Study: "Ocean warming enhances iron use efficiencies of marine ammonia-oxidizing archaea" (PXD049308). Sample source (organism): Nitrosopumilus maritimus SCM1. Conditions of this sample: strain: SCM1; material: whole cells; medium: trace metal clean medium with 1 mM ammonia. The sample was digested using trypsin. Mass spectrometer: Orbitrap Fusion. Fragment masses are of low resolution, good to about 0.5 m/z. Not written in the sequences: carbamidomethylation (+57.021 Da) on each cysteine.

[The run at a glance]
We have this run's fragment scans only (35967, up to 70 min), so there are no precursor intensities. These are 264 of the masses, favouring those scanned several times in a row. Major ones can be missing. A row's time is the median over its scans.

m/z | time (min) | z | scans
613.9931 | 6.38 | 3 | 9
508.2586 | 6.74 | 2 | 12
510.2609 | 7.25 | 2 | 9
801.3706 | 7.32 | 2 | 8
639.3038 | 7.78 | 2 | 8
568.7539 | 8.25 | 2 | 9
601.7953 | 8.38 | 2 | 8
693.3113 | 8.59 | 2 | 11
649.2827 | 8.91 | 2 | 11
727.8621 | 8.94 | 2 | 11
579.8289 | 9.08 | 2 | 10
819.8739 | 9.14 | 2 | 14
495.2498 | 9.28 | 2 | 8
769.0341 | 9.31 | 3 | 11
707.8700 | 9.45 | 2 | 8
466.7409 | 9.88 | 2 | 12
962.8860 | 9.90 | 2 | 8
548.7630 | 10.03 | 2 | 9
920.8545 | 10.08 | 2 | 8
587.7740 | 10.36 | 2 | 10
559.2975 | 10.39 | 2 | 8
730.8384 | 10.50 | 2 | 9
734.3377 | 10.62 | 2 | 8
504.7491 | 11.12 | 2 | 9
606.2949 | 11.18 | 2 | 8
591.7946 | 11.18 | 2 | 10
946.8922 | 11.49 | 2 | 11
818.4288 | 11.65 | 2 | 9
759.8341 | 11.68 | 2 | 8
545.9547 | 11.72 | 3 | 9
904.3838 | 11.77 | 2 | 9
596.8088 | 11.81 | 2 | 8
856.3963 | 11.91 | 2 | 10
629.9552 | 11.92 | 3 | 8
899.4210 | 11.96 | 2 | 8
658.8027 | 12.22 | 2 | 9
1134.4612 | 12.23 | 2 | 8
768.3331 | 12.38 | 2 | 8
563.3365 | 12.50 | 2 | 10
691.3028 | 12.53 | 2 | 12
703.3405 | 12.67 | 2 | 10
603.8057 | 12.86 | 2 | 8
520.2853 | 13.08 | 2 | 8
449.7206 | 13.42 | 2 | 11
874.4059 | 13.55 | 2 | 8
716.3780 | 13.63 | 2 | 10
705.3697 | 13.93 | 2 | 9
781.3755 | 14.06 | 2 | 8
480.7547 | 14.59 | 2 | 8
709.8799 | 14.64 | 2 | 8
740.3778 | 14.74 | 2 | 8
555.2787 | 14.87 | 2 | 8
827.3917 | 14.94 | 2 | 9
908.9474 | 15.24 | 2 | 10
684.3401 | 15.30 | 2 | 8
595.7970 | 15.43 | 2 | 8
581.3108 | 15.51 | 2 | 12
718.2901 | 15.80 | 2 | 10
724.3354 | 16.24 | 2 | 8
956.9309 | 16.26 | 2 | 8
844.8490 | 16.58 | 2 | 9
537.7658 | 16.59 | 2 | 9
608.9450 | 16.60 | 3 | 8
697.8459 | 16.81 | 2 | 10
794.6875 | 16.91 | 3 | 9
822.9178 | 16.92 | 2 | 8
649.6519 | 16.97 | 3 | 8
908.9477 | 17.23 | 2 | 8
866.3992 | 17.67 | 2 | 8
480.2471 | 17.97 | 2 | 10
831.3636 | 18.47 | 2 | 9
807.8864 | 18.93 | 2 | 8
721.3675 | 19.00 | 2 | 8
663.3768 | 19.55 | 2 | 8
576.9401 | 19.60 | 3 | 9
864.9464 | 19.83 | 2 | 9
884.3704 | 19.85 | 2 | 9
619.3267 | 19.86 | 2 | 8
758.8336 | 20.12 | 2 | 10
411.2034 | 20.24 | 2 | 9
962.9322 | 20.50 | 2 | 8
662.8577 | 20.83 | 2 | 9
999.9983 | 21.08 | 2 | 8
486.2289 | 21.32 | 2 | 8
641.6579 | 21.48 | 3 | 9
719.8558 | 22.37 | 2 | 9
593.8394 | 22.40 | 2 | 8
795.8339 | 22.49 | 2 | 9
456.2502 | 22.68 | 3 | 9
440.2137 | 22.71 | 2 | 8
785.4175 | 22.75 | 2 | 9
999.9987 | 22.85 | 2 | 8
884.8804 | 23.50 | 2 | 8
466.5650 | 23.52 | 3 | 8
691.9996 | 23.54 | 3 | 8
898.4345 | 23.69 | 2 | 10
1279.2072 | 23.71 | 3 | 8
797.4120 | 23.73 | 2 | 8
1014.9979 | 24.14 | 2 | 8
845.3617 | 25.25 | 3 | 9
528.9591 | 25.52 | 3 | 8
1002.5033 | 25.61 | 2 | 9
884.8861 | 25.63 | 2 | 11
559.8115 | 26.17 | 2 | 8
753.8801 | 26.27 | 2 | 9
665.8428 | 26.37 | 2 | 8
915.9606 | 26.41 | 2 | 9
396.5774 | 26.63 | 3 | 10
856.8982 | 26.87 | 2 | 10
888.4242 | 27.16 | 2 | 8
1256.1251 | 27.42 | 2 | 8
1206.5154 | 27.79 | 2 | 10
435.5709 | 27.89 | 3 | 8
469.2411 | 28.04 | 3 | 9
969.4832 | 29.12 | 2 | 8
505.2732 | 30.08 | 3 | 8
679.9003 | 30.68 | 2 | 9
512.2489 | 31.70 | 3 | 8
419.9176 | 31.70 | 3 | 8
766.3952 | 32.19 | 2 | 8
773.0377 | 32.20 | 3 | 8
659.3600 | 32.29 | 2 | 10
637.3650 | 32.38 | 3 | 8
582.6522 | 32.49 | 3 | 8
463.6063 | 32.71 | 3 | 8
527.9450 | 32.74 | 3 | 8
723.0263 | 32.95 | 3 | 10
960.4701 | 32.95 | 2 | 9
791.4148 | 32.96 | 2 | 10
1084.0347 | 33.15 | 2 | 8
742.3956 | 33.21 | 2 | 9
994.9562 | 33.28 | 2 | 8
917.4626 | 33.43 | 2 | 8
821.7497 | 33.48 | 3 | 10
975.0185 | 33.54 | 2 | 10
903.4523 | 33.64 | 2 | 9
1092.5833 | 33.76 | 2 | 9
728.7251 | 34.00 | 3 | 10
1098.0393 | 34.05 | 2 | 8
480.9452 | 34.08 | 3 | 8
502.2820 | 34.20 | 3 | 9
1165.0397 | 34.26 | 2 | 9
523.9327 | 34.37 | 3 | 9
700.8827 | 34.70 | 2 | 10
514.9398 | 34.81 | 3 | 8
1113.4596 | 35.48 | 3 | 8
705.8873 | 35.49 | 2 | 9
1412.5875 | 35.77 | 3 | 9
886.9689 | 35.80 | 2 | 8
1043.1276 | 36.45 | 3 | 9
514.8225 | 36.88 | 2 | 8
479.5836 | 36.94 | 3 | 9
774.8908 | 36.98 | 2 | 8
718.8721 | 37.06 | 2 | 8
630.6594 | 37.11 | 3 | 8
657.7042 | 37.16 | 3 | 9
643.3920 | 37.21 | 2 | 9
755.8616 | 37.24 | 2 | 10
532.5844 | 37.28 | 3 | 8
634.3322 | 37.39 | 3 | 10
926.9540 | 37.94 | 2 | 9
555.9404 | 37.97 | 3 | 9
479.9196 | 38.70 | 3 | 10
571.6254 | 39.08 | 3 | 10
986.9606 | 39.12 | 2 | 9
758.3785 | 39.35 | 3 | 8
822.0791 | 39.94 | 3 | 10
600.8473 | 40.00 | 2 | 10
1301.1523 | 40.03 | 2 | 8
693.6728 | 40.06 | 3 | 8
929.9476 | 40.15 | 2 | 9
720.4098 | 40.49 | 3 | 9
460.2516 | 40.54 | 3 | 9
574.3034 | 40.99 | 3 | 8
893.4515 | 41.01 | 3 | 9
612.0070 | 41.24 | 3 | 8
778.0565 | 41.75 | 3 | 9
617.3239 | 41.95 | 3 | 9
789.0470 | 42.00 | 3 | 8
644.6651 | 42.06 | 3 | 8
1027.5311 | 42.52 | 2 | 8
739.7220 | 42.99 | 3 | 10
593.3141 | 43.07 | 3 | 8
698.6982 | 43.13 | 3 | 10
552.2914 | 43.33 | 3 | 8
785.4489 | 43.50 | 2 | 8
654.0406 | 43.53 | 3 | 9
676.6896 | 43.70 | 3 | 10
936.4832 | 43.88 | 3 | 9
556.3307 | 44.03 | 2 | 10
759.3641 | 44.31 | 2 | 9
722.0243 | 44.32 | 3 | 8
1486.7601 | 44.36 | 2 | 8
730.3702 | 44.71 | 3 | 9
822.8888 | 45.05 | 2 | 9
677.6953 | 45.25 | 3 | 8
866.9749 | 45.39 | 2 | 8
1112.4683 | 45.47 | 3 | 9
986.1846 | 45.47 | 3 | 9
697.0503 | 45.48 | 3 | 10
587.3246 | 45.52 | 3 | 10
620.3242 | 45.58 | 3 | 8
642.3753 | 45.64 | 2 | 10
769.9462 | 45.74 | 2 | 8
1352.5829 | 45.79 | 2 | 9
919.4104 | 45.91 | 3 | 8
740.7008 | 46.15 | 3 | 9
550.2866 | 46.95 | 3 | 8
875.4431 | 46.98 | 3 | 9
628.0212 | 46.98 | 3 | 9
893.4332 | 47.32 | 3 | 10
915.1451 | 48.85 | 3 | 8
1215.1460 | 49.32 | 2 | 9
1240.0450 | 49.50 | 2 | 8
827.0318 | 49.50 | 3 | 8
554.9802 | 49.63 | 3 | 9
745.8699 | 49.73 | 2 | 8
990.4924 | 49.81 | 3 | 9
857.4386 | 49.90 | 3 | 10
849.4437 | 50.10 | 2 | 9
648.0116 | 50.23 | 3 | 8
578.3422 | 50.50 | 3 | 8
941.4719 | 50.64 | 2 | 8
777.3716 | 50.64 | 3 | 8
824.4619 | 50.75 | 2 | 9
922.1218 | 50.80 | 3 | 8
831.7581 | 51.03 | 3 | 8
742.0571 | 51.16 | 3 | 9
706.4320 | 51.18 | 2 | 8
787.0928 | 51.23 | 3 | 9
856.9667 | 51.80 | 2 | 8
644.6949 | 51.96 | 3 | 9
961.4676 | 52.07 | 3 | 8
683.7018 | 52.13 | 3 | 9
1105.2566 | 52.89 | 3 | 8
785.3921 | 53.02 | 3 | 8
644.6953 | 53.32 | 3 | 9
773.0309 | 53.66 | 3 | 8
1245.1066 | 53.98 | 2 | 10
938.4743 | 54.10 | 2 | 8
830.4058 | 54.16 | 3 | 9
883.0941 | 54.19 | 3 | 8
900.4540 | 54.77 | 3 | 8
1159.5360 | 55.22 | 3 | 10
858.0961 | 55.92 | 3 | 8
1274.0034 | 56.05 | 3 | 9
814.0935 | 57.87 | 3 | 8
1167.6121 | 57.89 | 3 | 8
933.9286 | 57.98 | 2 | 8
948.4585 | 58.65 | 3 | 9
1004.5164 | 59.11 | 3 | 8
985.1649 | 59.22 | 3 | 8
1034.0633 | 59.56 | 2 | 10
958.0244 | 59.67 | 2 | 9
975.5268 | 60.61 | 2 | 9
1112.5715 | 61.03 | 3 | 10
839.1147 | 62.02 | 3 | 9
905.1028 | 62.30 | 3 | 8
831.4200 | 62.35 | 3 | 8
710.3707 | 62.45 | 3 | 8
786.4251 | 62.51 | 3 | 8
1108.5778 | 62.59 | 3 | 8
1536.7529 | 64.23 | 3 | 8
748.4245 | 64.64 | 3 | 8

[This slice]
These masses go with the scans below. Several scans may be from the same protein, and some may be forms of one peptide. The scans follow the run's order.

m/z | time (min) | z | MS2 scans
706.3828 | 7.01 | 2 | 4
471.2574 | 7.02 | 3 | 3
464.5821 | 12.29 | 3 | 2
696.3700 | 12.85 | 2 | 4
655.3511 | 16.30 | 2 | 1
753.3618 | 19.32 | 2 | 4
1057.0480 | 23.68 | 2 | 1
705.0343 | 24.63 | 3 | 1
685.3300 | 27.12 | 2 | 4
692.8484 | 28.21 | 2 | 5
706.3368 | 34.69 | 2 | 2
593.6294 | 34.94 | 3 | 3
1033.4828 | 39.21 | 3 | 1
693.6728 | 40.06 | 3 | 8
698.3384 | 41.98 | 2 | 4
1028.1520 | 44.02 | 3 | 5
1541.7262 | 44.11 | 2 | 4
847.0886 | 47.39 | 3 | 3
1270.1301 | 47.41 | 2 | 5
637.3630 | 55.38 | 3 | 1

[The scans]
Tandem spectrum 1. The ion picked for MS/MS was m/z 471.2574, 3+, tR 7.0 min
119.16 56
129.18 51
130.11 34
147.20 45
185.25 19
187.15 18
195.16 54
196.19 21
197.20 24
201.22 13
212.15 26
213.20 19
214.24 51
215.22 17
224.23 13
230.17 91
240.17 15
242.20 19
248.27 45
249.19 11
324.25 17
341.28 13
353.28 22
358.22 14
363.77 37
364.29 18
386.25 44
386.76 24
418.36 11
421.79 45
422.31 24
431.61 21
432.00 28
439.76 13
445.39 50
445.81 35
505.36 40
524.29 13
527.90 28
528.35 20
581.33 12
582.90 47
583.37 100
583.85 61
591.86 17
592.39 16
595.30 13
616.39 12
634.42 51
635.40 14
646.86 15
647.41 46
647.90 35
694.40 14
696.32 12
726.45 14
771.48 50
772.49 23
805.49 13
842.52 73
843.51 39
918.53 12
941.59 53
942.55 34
Labelled peaks: 129.18: y1-18 | 147.20: y1 | 212.15: b2-18 | 230.17: b2 | 248.27: y2 | 358.22: b3 | 386.25: y7^2 | 418.36: y4 | 421.79: y8^2 | 505.36: y5 | 527.90: y10^2 | 582.90: b11^2 | 591.86: y11^2 | 616.39: y6-18 | 634.42: y6 | 635.40: y6 M+1 | 771.48: y7 | 772.49: y7 M+1 | 842.52: y8 | 843.51: y8 M+1 | 941.59: y9 | 942.55: y9 M+1
Peptide candidates:
  TQQIVAHESGITK: very strong, 99%
Protein: Methylmalonyl-CoA mutase, large subunit (Nmar_0954, A9A2D9)

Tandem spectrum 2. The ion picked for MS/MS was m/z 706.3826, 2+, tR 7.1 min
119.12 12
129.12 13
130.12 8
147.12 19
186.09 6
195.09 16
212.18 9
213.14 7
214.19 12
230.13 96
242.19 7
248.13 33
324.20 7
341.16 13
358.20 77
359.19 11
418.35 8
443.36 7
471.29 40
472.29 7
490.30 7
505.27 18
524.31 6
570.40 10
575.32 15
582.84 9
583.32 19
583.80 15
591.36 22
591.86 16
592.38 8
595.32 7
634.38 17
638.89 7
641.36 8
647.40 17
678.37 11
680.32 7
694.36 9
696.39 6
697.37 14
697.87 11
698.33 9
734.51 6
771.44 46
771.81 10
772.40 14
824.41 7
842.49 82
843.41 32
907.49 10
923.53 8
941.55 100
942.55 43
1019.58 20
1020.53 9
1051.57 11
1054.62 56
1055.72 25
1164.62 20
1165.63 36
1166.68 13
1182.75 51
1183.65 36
Same neutral mass as scan 1, in a different charge state and at about the same time. The peaks in common include scan 1's y2, y4, y5, y6, y7, y8, y9 and y11^2.
Labelled peaks: 129.12: y1-18 | 147.12: y1 | 212.18: b2-18 | 230.13: b2 | 248.13: y2 | 341.16: b3-17 | 358.20: b3 | 359.19: b3 M+1 | 418.35: y4 | 443.36: a4 | 471.29: b4 | 472.29: b4 M+1 | 505.27: y5 | 570.40: b5 | 582.84: b11^2 or y11-18^2 | 591.86: y11^2 | 634.38: y6 | 641.36: b6 | 697.37: p-18^2 | 771.44: y7 | 824.41: y8-18 | 842.49: y8 | 843.41: y8 M+1 | 907.49: b8 | 923.53: y9-18 | 941.55: y9 | 942.55: y9 M+1 | 1051.57: b10 | 1054.62: y10 | 1055.72: y10 M+1 | 1164.62: b11 | 1165.63: y11-17 | 1166.68: y11-17 M+1 | 1182.75: y11 | 1183.65: y11 M+1
Peptide candidates:
  TQQIVAHESGITK: very strong, 99%
Protein: Methylmalonyl-CoA mutase, large subunit (Nmar_0954, A9A2D9)

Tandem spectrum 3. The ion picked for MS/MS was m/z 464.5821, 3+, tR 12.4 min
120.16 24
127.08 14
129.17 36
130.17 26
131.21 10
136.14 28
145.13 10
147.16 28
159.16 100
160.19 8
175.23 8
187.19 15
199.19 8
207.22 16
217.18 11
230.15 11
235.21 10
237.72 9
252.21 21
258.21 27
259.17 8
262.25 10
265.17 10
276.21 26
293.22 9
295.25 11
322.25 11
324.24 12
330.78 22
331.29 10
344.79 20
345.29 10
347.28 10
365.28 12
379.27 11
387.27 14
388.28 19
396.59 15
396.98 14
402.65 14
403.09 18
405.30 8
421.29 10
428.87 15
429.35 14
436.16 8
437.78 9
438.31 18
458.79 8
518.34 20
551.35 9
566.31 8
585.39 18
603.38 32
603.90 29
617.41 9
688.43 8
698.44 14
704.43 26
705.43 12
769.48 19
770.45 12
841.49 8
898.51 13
Labelled peaks: 129.17: y1-18 | 147.16: y1 | 159.16: a2 | 187.19: b2 | 258.21: y2-18 | 276.21: y2 | 324.24: b3 | 344.79: b6^2 | 387.27: y3-18 | 388.28: b7^2 or y3-17 | 405.30: y3 | 421.29: y7^2 or b4-17 | 437.78: b8^2 | 458.79: p-18^3 | 518.34: y4 | 551.35: b5 | 603.38: y10^2 | 617.41: y5 | 688.43: b6 | 704.43: y6 | 705.43: y6 M+1 | 841.49: y7
Peptide candidates:
  SVHNLHSVLEEK: very strong, 99%
Protein: TATA-box-binding protein (tbp, A9A4W1)

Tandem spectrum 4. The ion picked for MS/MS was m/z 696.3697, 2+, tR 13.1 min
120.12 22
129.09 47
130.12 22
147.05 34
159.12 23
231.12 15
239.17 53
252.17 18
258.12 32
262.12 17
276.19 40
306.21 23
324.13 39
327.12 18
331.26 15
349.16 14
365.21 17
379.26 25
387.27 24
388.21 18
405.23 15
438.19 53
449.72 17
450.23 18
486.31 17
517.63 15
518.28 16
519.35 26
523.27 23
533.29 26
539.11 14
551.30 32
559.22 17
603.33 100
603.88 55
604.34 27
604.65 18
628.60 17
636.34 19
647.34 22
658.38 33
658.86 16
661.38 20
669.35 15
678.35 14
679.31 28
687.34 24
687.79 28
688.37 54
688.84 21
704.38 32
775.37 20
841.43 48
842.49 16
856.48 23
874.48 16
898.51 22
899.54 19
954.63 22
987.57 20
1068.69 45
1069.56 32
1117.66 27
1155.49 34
Same neutral mass as scan 3, at another charge. Recurring here: that scan's b6, y1, y2, y3, y4, y6, y7 and y10^2.
Labelled peaks: 129.09: y1-18 | 147.05: y1 | 159.12: a2 | 258.12: y2-18 | 276.19: y2 | 306.21: b3-18 | 324.13: b3 | 405.23: y3 | 438.19: b4 | 518.28: y4 | 523.27: a5 | 533.29: b5-18 | 551.30: b5 | 603.33: y10^2 | 688.37: b6 | 704.38: y6 | 775.37: b7 | 841.43: y7 | 842.49: y7 M+1 | 856.48: b8-18 | 874.48: b8 | 954.63: y8 | 987.57: b9 | 1068.69: y9 | 1069.56: y9 M+1
Peptide candidates:
  SVHNLHSVLEEK: very strong, 99%
Protein: TATA-box-binding protein (tbp, A9A4W1)

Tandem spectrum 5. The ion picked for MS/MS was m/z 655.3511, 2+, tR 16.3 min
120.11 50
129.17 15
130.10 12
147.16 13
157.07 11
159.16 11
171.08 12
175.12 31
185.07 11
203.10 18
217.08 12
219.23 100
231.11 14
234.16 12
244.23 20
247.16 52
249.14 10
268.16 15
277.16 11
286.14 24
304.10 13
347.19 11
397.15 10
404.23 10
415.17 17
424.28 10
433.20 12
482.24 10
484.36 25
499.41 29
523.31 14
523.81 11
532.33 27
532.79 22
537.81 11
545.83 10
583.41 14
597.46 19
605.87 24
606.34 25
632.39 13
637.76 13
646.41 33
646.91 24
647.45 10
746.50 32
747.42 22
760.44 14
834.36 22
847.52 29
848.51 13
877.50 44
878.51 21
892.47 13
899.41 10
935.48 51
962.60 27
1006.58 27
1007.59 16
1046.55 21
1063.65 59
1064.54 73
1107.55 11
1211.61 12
Labelled peaks: 120.11: F immonium | 157.07: y1-18 | 175.12: y1 | 219.23: a2 | 247.16: b2 | 424.28: y7^2 | 499.41: y4 | 532.33: y9^2 or b5-18 | 605.87: y10^2 | 760.44: y6 | 847.52: y7 | 848.51: y7 M+1 | 962.60: y8 | 1046.55: y9-17 | 1063.65: y9
Peptide candidates:
  VFTDSNFPVKR: very strong, 99%
Protein: Methylmalonyl-CoA mutase, large subunit (Nmar_0954, A9A2D9)

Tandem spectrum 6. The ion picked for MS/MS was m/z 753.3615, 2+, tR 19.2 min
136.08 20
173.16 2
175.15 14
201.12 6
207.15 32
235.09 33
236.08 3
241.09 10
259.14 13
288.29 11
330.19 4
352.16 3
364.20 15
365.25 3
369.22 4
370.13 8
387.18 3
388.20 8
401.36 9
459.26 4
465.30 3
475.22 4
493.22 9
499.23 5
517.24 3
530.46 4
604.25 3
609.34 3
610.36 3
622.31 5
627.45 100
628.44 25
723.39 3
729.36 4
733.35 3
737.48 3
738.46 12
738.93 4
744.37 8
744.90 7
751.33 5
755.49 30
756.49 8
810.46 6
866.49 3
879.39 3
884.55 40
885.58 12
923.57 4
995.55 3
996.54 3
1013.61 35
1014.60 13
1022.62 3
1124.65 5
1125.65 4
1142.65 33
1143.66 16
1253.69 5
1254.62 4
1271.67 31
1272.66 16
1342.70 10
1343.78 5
Labelled peaks: 175.15: y1 | 207.15: a2 | 235.09: b2 | 288.29: y2 | 364.20: b3 | 365.25: b3 M+1 | 401.36: y3 | 465.30: a4 | 475.22: b4-18 | 493.22: b4 | 530.46: y4 | 604.25: b5-18 | 609.34: y5-18 | 622.31: b5 | 627.45: y5 | 628.44: y5 M+1 | 723.39: a6 | 733.35: b6-18 | 737.48: y6-18 | 738.46: y6-17 | 744.37: p-18^2 | 751.33: b6 | 755.49: y6 | 756.49: y6 M+1 | 866.49: y7-18 | 879.39: b7 | 884.55: y7 | 885.58: y7 M+1 | 995.55: y8-18 | 1013.61: y8 | 1014.60: y8 M+1 | 1124.65: y9-18 | 1142.65: y9 | 1143.66: y9 M+1 | 1253.69: y10-18 | 1271.67: y10 | 1272.66: y10 M+1 | 1342.70: y11 | 1343.78: y11 M+1
Peptide candidates:
  YAEEEEQPELLR: very strong, 99%
Protein: Methylmalonyl-CoA mutase, large subunit (Nmar_0954, A9A2D9)

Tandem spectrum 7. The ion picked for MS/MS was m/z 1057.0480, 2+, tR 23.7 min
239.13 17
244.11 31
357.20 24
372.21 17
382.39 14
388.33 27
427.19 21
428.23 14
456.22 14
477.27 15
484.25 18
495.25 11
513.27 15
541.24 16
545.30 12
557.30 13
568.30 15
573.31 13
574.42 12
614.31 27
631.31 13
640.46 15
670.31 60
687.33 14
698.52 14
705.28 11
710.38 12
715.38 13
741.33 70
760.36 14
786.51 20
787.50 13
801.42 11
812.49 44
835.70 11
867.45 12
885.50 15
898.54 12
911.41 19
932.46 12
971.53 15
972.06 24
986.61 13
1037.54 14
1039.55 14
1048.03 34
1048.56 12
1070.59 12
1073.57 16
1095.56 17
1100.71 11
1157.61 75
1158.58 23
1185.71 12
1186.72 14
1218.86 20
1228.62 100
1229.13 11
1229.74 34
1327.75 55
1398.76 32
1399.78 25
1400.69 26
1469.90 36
Labelled peaks: 477.27: y4 | 495.25: b5-18 | 513.27: b5 | 614.31: y5 | 710.38: y6-17 | 715.38: b7 | 786.51: b8 | 787.50: b8 M+1 | 867.45: b9-18 | 885.50: b9 | 972.06: y19^2 | 1048.03: p-18^2 | 1070.59: b12 | 1100.71: y10 | 1157.61: y11 | 1158.58: y11 M+1 | 1228.62: y12 | 1327.75: y13 | 1398.76: y14 | 1399.78: y14 M+1 | 1469.90: y15
Peptide candidates:
  VAIQTMAAVAGGTQSLHTNSR: very strong, 99%
Protein: Methylmalonyl-CoA mutase, large subunit (Nmar_0954, A9A2D9)

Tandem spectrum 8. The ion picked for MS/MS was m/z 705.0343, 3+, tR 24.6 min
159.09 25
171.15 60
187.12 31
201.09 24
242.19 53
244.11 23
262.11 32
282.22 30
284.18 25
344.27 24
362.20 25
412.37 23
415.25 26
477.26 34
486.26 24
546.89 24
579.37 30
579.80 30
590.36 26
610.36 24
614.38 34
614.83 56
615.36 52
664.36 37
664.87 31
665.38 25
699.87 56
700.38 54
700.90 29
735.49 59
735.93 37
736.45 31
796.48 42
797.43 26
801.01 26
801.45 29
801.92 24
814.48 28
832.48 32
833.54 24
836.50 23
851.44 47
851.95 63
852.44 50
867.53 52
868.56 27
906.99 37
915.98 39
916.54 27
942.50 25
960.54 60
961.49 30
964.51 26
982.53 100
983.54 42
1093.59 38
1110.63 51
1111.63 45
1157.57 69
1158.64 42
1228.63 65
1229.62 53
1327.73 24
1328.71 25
Same neutral mass as scan 7, in a different charge state. Recurring here: that scan's y4, y5, y11, y12 and y13.
Labelled peaks: 171.15: b2 | 244.11: y2-18 | 262.11: y2 | 284.18: b3 | 412.37: b4 | 477.26: y4 | 579.37: y11^2 | 614.38: y5 | 614.83: y12^2 | 664.36: y13^2 | 699.87: y14^2 | 735.49: y15^2 | 801.01: y16^2 | 814.48: y7 | 851.44: y17^2 | 867.53: b9-18 | 868.56: b9-18 M+1 | 942.50: y8 | 1157.57: y11 | 1158.64: y11 M+1 | 1228.63: y12 | 1229.62: y12 M+1 | 1327.73: y13 | 1328.71: y13 M+1
Peptide candidates:
  VAIQTMAAVAGGTQSLHTNSR: very strong, 99%
Protein: Methylmalonyl-CoA mutase, large subunit (Nmar_0954, A9A2D9)

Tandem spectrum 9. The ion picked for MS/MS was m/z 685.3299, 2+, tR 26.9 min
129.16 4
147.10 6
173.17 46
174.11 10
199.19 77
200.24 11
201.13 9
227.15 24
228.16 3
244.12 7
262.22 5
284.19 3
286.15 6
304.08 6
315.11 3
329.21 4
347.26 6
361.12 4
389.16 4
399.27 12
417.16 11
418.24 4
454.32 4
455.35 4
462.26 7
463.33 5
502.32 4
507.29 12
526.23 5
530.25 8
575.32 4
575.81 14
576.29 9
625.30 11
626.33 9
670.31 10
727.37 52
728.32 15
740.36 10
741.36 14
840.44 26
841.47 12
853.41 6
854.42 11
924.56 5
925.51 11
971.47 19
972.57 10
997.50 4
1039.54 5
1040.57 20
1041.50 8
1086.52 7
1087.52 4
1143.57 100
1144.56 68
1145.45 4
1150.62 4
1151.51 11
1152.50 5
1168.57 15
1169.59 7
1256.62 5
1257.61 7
Labelled peaks: 129.16: y1-18 | 147.10: y1 | 199.19: a2 | 227.15: b2 | 284.19: b3 | 329.21: y3-18 | 347.26: y3 | 399.27: b4 | 502.32: a5 | 507.29: y4 | 530.25: b5 | 625.30: b6-18 | 670.31: y5 | 727.37: y6 | 728.32: y6 M+1 | 840.44: y7 | 841.47: y7 M+1 | 971.47: y8 | 972.57: y8 M+1 | 1086.52: y9 | 1087.52: y9 M+1 | 1143.57: y10 | 1144.56: y10 M+1 | 1256.62: y11
Peptide candidates:
  LIGDMIGYCAEK: very strong, 99%
Protein: Methylmalonyl-CoA mutase, large subunit (Nmar_0954, A9A2D9)

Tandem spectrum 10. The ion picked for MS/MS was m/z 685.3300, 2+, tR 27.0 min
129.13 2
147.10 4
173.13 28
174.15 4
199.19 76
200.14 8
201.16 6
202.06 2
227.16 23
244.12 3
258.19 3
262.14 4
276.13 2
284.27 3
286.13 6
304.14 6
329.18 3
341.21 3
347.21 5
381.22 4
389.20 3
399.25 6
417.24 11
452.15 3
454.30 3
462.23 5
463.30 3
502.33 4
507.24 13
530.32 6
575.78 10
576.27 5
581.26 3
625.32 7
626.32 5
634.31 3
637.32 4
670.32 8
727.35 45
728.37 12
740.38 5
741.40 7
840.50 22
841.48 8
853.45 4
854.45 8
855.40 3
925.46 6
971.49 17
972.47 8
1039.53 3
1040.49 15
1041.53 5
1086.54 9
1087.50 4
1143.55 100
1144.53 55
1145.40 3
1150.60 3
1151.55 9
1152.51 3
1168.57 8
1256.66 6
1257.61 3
Same precursor as scan 9 and at about the same time. Recurring here: scan 9's y4, y5, y6, y7, y8, y9, y10 and y11.
Labelled peaks: 129.13: y1-18 | 147.10: y1 | 199.19: a2 | 227.16: b2 | 258.19: y2-18 | 276.13: y2 | 284.27: b3 | 329.18: y3-18 | 347.21: y3 | 381.22: b4-18 | 399.25: b4 | 502.33: a5 | 507.24: y4 | 530.32: b5 | 625.32: b6-18 | 670.32: y5 | 727.35: y6 | 728.37: y6 M+1 | 840.50: y7 | 841.48: y7 M+1 | 971.49: y8 | 972.47: y8 M+1 | 1086.54: y9 | 1087.50: y9 M+1 | 1143.55: y10 | 1144.53: y10 M+1 | 1256.66: y11 | 1257.61: y11 M+1
Peptide candidates:
  LIGDMIGYCAEK: very strong, 99%
Protein: Methylmalonyl-CoA mutase, large subunit (Nmar_0954, A9A2D9)

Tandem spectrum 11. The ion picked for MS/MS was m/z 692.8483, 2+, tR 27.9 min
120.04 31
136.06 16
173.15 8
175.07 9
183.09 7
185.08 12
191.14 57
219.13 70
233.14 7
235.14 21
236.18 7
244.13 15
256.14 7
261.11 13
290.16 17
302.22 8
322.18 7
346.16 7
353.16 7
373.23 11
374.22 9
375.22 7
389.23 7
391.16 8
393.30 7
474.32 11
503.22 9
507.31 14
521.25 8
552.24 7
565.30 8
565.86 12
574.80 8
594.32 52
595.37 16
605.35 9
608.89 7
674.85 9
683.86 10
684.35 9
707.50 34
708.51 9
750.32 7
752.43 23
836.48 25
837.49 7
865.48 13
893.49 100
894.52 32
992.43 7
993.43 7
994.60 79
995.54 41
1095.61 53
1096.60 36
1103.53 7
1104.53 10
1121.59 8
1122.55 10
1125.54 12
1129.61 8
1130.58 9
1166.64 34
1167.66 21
Labelled peaks: 120.04: F immonium | 175.07: y1 | 191.14: a2 | 219.13: b2 | 290.16: b3 | 322.18: y2 | 373.23: b4-18 | 391.16: b4 | 393.30: y3 | 474.32: b5-18 | 507.31: y4 | 574.80: y11-18^2 | 594.32: y5 | 595.37: y5 M+1 | 683.86: p-18^2 | 707.50: y6 | 708.51: y6 M+1 | 836.48: y7 | 837.49: y7 M+1 | 893.49: y8 | 894.52: y8 M+1 | 992.43: b10 | 994.60: y9 | 995.54: y9 M+1 | 1095.61: y10 | 1096.60: y10 M+1 | 1166.64: y11 | 1167.66: y11 M+1
Peptide candidates:
  AFATTGEISNAFR: very strong, 99%
Protein: Methylmalonyl-CoA mutase, large subunit (Nmar_0954, A9A2D9)

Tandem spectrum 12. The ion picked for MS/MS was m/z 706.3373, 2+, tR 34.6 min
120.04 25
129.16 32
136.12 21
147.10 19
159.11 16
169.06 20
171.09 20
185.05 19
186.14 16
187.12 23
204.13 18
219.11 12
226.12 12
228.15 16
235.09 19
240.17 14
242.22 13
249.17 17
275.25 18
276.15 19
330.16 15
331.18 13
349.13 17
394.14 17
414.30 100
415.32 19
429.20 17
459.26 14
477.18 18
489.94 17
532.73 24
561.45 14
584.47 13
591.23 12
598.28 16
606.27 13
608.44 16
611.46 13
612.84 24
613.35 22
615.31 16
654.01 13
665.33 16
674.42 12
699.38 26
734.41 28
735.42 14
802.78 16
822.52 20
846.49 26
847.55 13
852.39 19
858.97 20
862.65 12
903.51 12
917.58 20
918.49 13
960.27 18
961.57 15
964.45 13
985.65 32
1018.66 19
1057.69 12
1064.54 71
Labelled peaks: 120.04: F immonium | 129.16: y1-18 | 147.10: y1 | 187.12: y2-17 | 204.13: y2 | 219.11: a2 | 394.14: b3 | 414.30: y4 | 415.32: y4 M+1 | 459.26: y9^2 | 477.18: b4-18 | 584.47: y6 | 699.38: y7 | 846.49: y8 | 847.55: y8 M+1 | 917.58: y9 | 918.49: y9 M+1 | 1018.66: y10
Peptide candidates:
  DMM[Oxidation]TAFDGIPLGK: moderate, 80%
  DM[Oxidation]MTAFDGIPLGK: very weak, 20%
Same sequence; the site is what is uncertain.
Protein: Methylmalonyl-CoA mutase, large subunit (Nmar_0954, A9A2D9)

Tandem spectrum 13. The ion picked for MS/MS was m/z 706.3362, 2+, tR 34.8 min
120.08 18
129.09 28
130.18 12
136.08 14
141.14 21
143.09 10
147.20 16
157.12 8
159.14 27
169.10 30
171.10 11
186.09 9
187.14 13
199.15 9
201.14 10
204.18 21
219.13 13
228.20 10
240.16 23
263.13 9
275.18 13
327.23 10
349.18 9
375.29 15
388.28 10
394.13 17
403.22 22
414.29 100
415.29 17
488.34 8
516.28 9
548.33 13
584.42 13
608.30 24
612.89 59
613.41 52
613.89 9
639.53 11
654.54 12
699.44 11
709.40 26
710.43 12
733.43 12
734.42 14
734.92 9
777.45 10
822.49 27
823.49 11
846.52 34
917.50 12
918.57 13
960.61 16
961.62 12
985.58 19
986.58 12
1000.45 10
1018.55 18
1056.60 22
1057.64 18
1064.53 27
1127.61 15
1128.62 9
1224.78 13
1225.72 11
Labelled peaks: 120.08: F immonium | 129.09: y1-18 | 147.20: y1 | 186.09: y2-18 | 187.14: y2-17 | 204.18: y2 | 263.13: b2 | 394.13: b3 | 414.29: y4 | 415.29: y4 M+1 | 584.42: y6 | 699.44: y7 | 846.52: y8 | 917.50: y9 | 1018.55: y10
Peptide candidates:
  DM[Oxidation]MTAFDGIPLGK: moderate, 70%
  DMM[Oxidation]TAFDGIPLGK: very weak, 30%
Same sequence; the site is what is uncertain.
Protein: Methylmalonyl-CoA mutase, large subunit (Nmar_0954, A9A2D9)

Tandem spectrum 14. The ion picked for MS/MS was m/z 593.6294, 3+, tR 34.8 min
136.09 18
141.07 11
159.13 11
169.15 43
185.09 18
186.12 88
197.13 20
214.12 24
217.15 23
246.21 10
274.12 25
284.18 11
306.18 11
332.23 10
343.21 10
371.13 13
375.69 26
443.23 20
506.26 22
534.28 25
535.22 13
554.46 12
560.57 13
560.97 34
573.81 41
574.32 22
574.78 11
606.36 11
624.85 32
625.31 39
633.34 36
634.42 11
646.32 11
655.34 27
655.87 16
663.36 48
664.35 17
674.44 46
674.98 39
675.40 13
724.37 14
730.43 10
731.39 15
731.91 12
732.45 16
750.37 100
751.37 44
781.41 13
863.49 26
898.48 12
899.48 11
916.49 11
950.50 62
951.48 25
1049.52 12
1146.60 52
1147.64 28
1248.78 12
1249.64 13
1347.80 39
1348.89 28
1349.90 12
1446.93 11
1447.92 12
Labelled peaks: 136.09: Y immonium | 159.13: W immonium | 169.15: a2 | 197.13: b2 | 284.18: b3 | 306.18: y2 | 332.23: y5^2 | 375.69: y6^2 | 443.23: y3 | 506.26: b9-18^2 | 560.97: y14^3 | 573.81: y10^2 | 606.36: y4 | 633.34: b5 | 634.42: b5 M+1 | 646.32: y5-17 or y11-18^2 | 655.34: y11^2 | 663.36: y5 | 664.35: y5 M+1 | 730.43: b6 | 732.45: y6-18 | 750.37: y6 | 751.37: y6 M+1 | 863.49: y7 | 898.48: b8-18 | 916.49: b8 | 950.50: y8 | 951.48: y8 M+1 | 1049.52: y9 | 1146.60: y10 | 1147.64: y10 M+1
Peptide candidates:
  VPSWYPVSISGYHMR: very strong, 99%
Protein: Methylmalonyl-CoA mutase, large subunit (Nmar_0954, A9A2D9)

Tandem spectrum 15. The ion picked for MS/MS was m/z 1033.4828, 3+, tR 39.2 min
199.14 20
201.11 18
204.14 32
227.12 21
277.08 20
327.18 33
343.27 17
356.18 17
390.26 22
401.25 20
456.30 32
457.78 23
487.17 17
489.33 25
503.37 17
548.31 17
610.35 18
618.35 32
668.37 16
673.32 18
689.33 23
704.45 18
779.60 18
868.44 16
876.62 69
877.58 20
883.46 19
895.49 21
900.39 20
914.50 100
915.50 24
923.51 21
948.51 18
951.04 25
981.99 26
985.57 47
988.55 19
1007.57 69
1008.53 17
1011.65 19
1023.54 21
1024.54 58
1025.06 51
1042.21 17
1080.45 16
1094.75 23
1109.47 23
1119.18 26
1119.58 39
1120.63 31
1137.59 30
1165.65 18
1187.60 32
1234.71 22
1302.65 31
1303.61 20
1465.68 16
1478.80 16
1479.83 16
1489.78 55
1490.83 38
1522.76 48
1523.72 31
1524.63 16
Labelled peaks: 204.14: y2 | 327.18: b4-17 | 457.78: y9^2 | 489.33: y5 | 618.35: y6 | 668.37: b13^2 | 673.32: b7-18 | 689.33: y7 | 914.50: y9 | 915.50: y9 M+1 | 985.57: y10 | 1024.54: b10 | 1119.58: b11-18 | 1120.63: b11-18 M+1 | 1137.59: b11 | 1187.60: y12 | 1234.71: b12 | 1302.65: y13 | 1303.61: y13 M+1 | 1465.68: y14 | 1522.76: y15 | 1523.72: y15 M+1
Peptide candidates:
  GQTGLSM[Oxidation]AFDLPTQIGYDSDAPQAEGEVGK: strong, 90%
Protein: Methylmalonyl-CoA mutase, large subunit (Nmar_0954, A9A2D9)

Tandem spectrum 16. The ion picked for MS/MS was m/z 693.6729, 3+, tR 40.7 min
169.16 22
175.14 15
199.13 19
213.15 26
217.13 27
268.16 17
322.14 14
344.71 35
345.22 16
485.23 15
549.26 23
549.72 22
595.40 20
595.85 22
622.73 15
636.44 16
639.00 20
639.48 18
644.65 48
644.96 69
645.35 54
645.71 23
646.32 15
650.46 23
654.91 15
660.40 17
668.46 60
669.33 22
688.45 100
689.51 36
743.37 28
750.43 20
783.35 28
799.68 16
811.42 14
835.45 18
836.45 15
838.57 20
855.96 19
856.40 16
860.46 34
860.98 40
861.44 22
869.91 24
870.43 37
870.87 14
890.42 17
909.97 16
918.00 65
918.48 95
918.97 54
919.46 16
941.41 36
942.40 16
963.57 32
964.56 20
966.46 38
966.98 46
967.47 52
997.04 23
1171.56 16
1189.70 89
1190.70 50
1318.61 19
Labelled peaks: 175.14: y1 | 217.13: a2 | 322.14: y2 | 344.71: y6^2 | 485.23: b8-18^2 | 549.72: b9-18^2 | 595.40: y10^2 | 622.73: b10^2 | 644.96: y16^3 | 654.91: y11-18^2 | 688.45: y6 | 689.51: y6 M+1 | 835.45: y7 | 860.46: y14^2 | 870.43: b15-18^2 | 890.42: b7 | 918.00: y15^2 | 963.57: y8 | 964.56: y8 M+1 | 966.46: y16^2 | 1189.70: y10 | 1190.70: y10 M+1
Peptide candidates:
  FPDTEYHPEQFPGLVFR: very strong, 99%
Protein: TATA-box-binding protein (tbp, A9A4W1)

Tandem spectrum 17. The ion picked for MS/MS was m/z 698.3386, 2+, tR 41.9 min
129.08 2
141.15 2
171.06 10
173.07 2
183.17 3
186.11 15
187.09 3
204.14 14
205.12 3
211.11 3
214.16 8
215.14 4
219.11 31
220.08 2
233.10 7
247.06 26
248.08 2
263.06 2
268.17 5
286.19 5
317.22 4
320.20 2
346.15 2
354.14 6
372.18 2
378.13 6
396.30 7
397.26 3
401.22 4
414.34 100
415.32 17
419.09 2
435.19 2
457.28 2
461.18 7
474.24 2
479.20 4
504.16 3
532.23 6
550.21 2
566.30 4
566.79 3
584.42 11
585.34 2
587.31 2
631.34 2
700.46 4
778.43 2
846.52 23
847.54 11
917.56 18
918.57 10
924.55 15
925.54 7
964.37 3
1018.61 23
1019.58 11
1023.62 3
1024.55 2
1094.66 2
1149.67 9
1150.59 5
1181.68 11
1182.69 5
Labelled peaks: 129.08: y1-18 | 186.11: y2-18 | 204.14: y2 | 219.11: a2 | 247.06: b2 | 317.22: y3 | 378.13: b3 | 396.30: y4-18 | 414.34: y4 | 415.32: y4 M+1 | 461.18: b4-18 | 479.20: b4 | 532.23: b5-18 | 550.21: b5 | 584.42: y6 | 585.34: y6 M+1 | 846.52: y8 | 847.54: y8 M+1 | 917.56: y9 | 918.57: y9 M+1 | 964.37: b9-18 | 1018.61: y10 | 1019.58: y10 M+1 | 1149.67: y11 | 1150.59: y11 M+1
Peptide candidates:
  DMMTAFDGIPLGK: very strong, 99%
Protein: Methylmalonyl-CoA mutase, large subunit (Nmar_0954, A9A2D9)

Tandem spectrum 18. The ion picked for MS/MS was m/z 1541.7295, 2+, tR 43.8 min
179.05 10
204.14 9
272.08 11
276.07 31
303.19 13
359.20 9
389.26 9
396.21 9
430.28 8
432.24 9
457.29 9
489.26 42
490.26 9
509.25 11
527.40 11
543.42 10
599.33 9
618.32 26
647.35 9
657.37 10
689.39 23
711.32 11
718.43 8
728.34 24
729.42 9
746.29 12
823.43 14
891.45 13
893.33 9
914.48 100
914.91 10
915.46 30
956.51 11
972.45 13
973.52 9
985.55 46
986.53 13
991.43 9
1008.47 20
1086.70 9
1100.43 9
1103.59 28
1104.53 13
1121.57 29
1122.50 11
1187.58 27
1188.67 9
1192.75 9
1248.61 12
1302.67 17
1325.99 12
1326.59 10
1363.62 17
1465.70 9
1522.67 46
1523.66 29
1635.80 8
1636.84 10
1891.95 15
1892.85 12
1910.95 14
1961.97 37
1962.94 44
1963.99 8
Against scan 15, the neutral mass is about 15.98 Da lighter. Shared peaks include that scan's y5, y6, y7, y9, y10, y12, y14 and y15. Shifted by that mass: scan 15's b10 to 1008.47, b11 to 1121.57.
Labelled peaks: 204.14: y2 | 303.19: y3 | 432.24: y4 | 457.29: b5 | 489.26: y5 | 490.26: y5 M+1 | 527.40: b6-17 | 618.32: y6 | 647.35: a7 | 657.37: b7-18 | 689.39: y7 | 718.43: a8 | 728.34: b8-18 | 746.29: b8 | 893.33: b9 | 914.48: y9 | 972.45: y19-18^2 | 985.55: y10 | 986.53: y10 M+1 | 991.43: b10-17 | 1008.47: b10 | 1086.70: y21-18^2 | 1100.43: y11 | 1103.59: b11-18 | 1121.57: b11 | 1122.50: b11 M+1 | 1187.58: y12 | 1188.67: y12 M+1 | 1302.67: b13-17 or y13 | 1465.70: y14 | 1522.67: y15 | 1523.66: y15 M+1 | 1635.80: y16 | 1961.97: y19 | 1962.94: y19 M+1
Peptide candidates:
  GQTGLSMAFDLPTQIGYDSDAPQAEGEVGK: very strong, 99%
Protein: Methylmalonyl-CoA mutase, large subunit (Nmar_0954, A9A2D9)

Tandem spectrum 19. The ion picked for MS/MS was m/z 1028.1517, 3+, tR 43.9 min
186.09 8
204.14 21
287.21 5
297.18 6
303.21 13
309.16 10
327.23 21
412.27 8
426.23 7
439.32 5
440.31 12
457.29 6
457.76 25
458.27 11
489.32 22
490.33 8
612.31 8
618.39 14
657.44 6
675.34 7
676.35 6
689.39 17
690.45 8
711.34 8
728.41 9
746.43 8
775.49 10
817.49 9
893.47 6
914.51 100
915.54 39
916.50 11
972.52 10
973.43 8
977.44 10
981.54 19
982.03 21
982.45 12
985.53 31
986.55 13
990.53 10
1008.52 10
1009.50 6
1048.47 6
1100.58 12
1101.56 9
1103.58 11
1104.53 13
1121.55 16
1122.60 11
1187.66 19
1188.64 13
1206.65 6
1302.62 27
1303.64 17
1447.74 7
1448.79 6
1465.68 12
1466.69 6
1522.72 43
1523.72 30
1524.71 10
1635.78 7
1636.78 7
Same neutral mass as scan 18, in a different charge state and at about the same time. The peaks in common include that scan's y7, y9, y10, y11, y12, y14, y15 and y16.
Labelled peaks: 186.09: b2 | 204.14: y2 | 287.21: b3 | 303.21: y3 | 327.23: b4-17 | 439.32: b5-18 | 440.31: b5-17 | 457.29: b5 | 457.76: y9^2 | 489.32: y5 | 490.33: y5 M+1 | 618.39: y6 | 657.44: b7-18 | 675.34: b7 | 689.39: y7 | 690.45: y7 M+1 | 728.41: b8-18 | 746.43: b8 | 817.49: y8 | 893.47: b9 | 914.51: y9 | 915.54: y9 M+1 | 972.52: y19-18^2 | 981.54: y19^2 | 985.53: y10 | 986.55: y10 M+1 | 990.53: b10-18 | 1008.52: b10 | 1009.50: b10 M+1 | 1100.58: y11 | 1101.56: y11 M+1 | 1103.58: b11-18 | 1104.53: b11-17 | 1121.55: b11 | 1122.60: b11 M+1 | 1187.66: y12 | 1188.64: y12 M+1 | 1302.62: y13 | 1303.64: y13 M+1 | 1447.74: b14 | 1448.79: b14 M+1 | 1465.68: y14 | 1466.69: y14 M+1 | 1522.72: y15 | 1523.72: y15 M+1 | 1635.78: y16 | 1636.78: y16 M+1
Peptide candidates:
  GQTGLSMAFDLPTQIGYDSDAPQAEGEVGK: very strong, 99%
Protein: Methylmalonyl-CoA mutase, large subunit (Nmar_0954, A9A2D9)

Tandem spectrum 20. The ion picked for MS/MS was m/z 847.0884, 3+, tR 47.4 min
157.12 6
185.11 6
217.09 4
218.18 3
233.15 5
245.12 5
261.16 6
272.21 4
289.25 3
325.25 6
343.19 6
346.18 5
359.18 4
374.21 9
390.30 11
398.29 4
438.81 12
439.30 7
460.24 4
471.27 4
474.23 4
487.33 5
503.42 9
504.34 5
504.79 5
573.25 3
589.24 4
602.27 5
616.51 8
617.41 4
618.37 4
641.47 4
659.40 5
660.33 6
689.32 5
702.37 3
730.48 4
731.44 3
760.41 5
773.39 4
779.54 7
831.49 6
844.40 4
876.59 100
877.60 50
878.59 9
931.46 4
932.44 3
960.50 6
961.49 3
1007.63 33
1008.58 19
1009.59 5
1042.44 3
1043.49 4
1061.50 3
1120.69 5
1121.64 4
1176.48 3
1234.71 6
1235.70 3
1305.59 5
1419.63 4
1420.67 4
Labelled peaks: 157.12: a2 | 185.11: b2 | 289.25: y3 | 325.25: b4-18 | 343.19: b4 | 390.30: y4 | 438.81: y8^2 | 474.23: b5 | 503.42: y5 | 602.27: b6 | 616.51: y6 | 617.41: y6 M+1 | 689.32: b7 | 760.41: b8 | 779.54: y7 | 831.49: b9 | 876.59: y8 | 877.60: y8 M+1 | 960.50: b10 | 961.49: b10 M+1 | 1007.63: y9 | 1008.58: y9 M+1 | 1043.49: b11-18 | 1061.50: b11 | 1120.69: y10 | 1121.64: y10 M+1 | 1305.59: b13 | 1419.63: b14 | 1420.67: b14 M+1
Peptide candidates:
  ALSAMQSAAETDENLMPYIITAAK: very strong, 99%
Protein: Methylmalonyl-CoA mutase, large subunit (Nmar_0954, A9A2D9)

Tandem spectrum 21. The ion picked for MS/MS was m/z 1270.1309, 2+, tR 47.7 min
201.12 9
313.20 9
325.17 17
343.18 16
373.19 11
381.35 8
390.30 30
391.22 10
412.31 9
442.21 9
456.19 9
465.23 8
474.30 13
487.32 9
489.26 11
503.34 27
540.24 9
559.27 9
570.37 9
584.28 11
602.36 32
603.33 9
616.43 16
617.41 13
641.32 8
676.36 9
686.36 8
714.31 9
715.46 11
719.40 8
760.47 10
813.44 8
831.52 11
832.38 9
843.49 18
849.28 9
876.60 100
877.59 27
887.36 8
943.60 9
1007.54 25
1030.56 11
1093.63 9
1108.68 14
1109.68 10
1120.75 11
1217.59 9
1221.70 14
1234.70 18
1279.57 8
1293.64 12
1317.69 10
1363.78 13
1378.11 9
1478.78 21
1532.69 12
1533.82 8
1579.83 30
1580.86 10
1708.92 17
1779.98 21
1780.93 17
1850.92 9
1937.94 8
Same neutral mass as scan 20, at another charge and at about the same time. Shared peaks include that scan's b8, b9, y4, y5, y6, y8, y9 and y10.
Labelled peaks: 201.12: y2-17 | 325.17: b4-18 | 343.18: b4 | 373.19: y4-17 | 390.30: y4 | 391.22: y4 M+1 | 456.19: b5-18 | 474.30: b5 | 503.34: y5 | 584.28: b6-18 | 602.36: b6 | 603.33: b6 M+1 | 616.43: y6 | 760.47: b8 | 813.44: b9-18 | 831.52: b9 | 876.60: y8 | 877.59: y8 M+1 | 943.60: b10-17 | 1007.54: y9 | 1120.75: y10 | 1234.70: y11 | 1363.78: y12 | 1478.78: y13 | 1532.69: b15 | 1533.82: b15 M+1 | 1579.83: y14 | 1580.86: y14 M+1 | 1708.92: y15 | 1779.98: y16 | 1780.93: y16 M+1 | 1850.92: y17 | 1937.94: y18
Peptide candidates:
  ALSAMQSAAETDENLMPYIITAAK: very strong, 99%
Protein: Methylmalonyl-CoA mutase, large subunit (Nmar_0954, A9A2D9)

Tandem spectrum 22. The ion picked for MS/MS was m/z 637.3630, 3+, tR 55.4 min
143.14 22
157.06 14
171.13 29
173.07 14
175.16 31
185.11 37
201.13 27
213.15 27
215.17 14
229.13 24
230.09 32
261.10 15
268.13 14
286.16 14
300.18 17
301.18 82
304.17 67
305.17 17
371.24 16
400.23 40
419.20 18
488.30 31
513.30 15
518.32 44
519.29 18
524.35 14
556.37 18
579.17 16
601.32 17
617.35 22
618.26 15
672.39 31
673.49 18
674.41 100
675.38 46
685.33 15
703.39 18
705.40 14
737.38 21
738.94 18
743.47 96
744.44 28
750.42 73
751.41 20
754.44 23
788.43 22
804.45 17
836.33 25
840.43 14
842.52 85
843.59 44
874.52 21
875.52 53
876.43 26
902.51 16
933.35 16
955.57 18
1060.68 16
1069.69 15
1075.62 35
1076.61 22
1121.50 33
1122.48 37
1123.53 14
Labelled peaks: 230.09: b2 | 261.10: y3 | 301.18: b3 or y6^2 | 400.23: b4 | 488.30: y5 | 513.30: b5 | 601.32: y6 | 672.39: y7 | 673.49: y7 M+1 | 743.47: y8 | 744.44: y8 M+1 | 842.52: y9 | 843.59: y9 M+1 | 955.57: y10 or b9 | 1069.69: y11
Peptide candidates:
  NDAVITVQNIVAAINLGGK: very strong, 99%
Protein: TATA-box-binding protein (tbp, A9A4W1)

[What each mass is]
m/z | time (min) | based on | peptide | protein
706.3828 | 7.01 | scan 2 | TQQIVAHESGITK | Methylmalonyl-CoA mutase, large subunit (A9A2D9)
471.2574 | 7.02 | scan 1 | TQQIVAHESGITK | Methylmalonyl-CoA mutase, large subunit (A9A2D9)
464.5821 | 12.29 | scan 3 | SVHNLHSVLEEK | tbp
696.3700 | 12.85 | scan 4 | SVHNLHSVLEEK | tbp
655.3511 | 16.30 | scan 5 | VFTDSNFPVKR | Methylmalonyl-CoA mutase, large subunit (A9A2D9)
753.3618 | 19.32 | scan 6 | YAEEEEQPELLR | Methylmalonyl-CoA mutase, large subunit (A9A2D9)
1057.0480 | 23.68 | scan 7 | VAIQTMAAVAGGTQSLHTNSR | Methylmalonyl-CoA mutase, large subunit (A9A2D9)
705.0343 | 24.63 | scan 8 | VAIQTMAAVAGGTQSLHTNSR | Methylmalonyl-CoA mutase, large subunit (A9A2D9)
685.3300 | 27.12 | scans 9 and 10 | LIGDMIGYCAEK | Methylmalonyl-CoA mutase, large subunit (A9A2D9)
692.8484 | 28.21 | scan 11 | AFATTGEISNAFR | Methylmalonyl-CoA mutase, large subunit (A9A2D9)
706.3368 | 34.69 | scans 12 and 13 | DMM[Oxidation]TAFDGIPLGK (site uncertain) | Methylmalonyl-CoA mutase, large subunit (A9A2D9)
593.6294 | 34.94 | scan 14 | VPSWYPVSISGYHMR | Methylmalonyl-CoA mutase, large subunit (A9A2D9)
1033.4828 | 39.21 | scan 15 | GQTGLSM[Oxidation]AFDLPTQIGYDSDAPQAEGEVGK | Methylmalonyl-CoA mutase, large subunit (A9A2D9)
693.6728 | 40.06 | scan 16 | FPDTEYHPEQFPGLVFR | tbp
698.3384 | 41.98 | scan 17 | DMMTAFDGIPLGK | Methylmalonyl-CoA mutase, large subunit (A9A2D9)
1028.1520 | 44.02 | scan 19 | GQTGLSMAFDLPTQIGYDSDAPQAEGEVGK | Methylmalonyl-CoA mutase, large subunit (A9A2D9)
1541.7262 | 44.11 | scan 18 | GQTGLSMAFDLPTQIGYDSDAPQAEGEVGK | Methylmalonyl-CoA mutase, large subunit (A9A2D9)
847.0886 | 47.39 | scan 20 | ALSAMQSAAETDENLMPYIITAAK | Methylmalonyl-CoA mutase, large subunit (A9A2D9)
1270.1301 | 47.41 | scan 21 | ALSAMQSAAETDENLMPYIITAAK | Methylmalonyl-CoA mutase, large subunit (A9A2D9)
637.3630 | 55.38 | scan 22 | NDAVITVQNIVAAINLGGK | tbp

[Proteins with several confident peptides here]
- Scans 1, 2, 5, 6, 7, 8, 9, 10, 11, 12, 13, 14, 15, 17, 18, 19, 20 and 21: 10 peptides of Methylmalonyl-CoA mutase, large subunit (Nmar_0954, A9A2D9). These scans cover residues 15-25, 83-112, 122-134, 194-220, 323-343, 361-373, 445-456 and 484-520 of its 532 residues.
- Scans 3, 4, 16 and 22: 3 peptides of TATA-box-binding protein (tbp, A9A4W1). These scans cover residues 32-48, 95-113 and 169-180 of its 187 residues.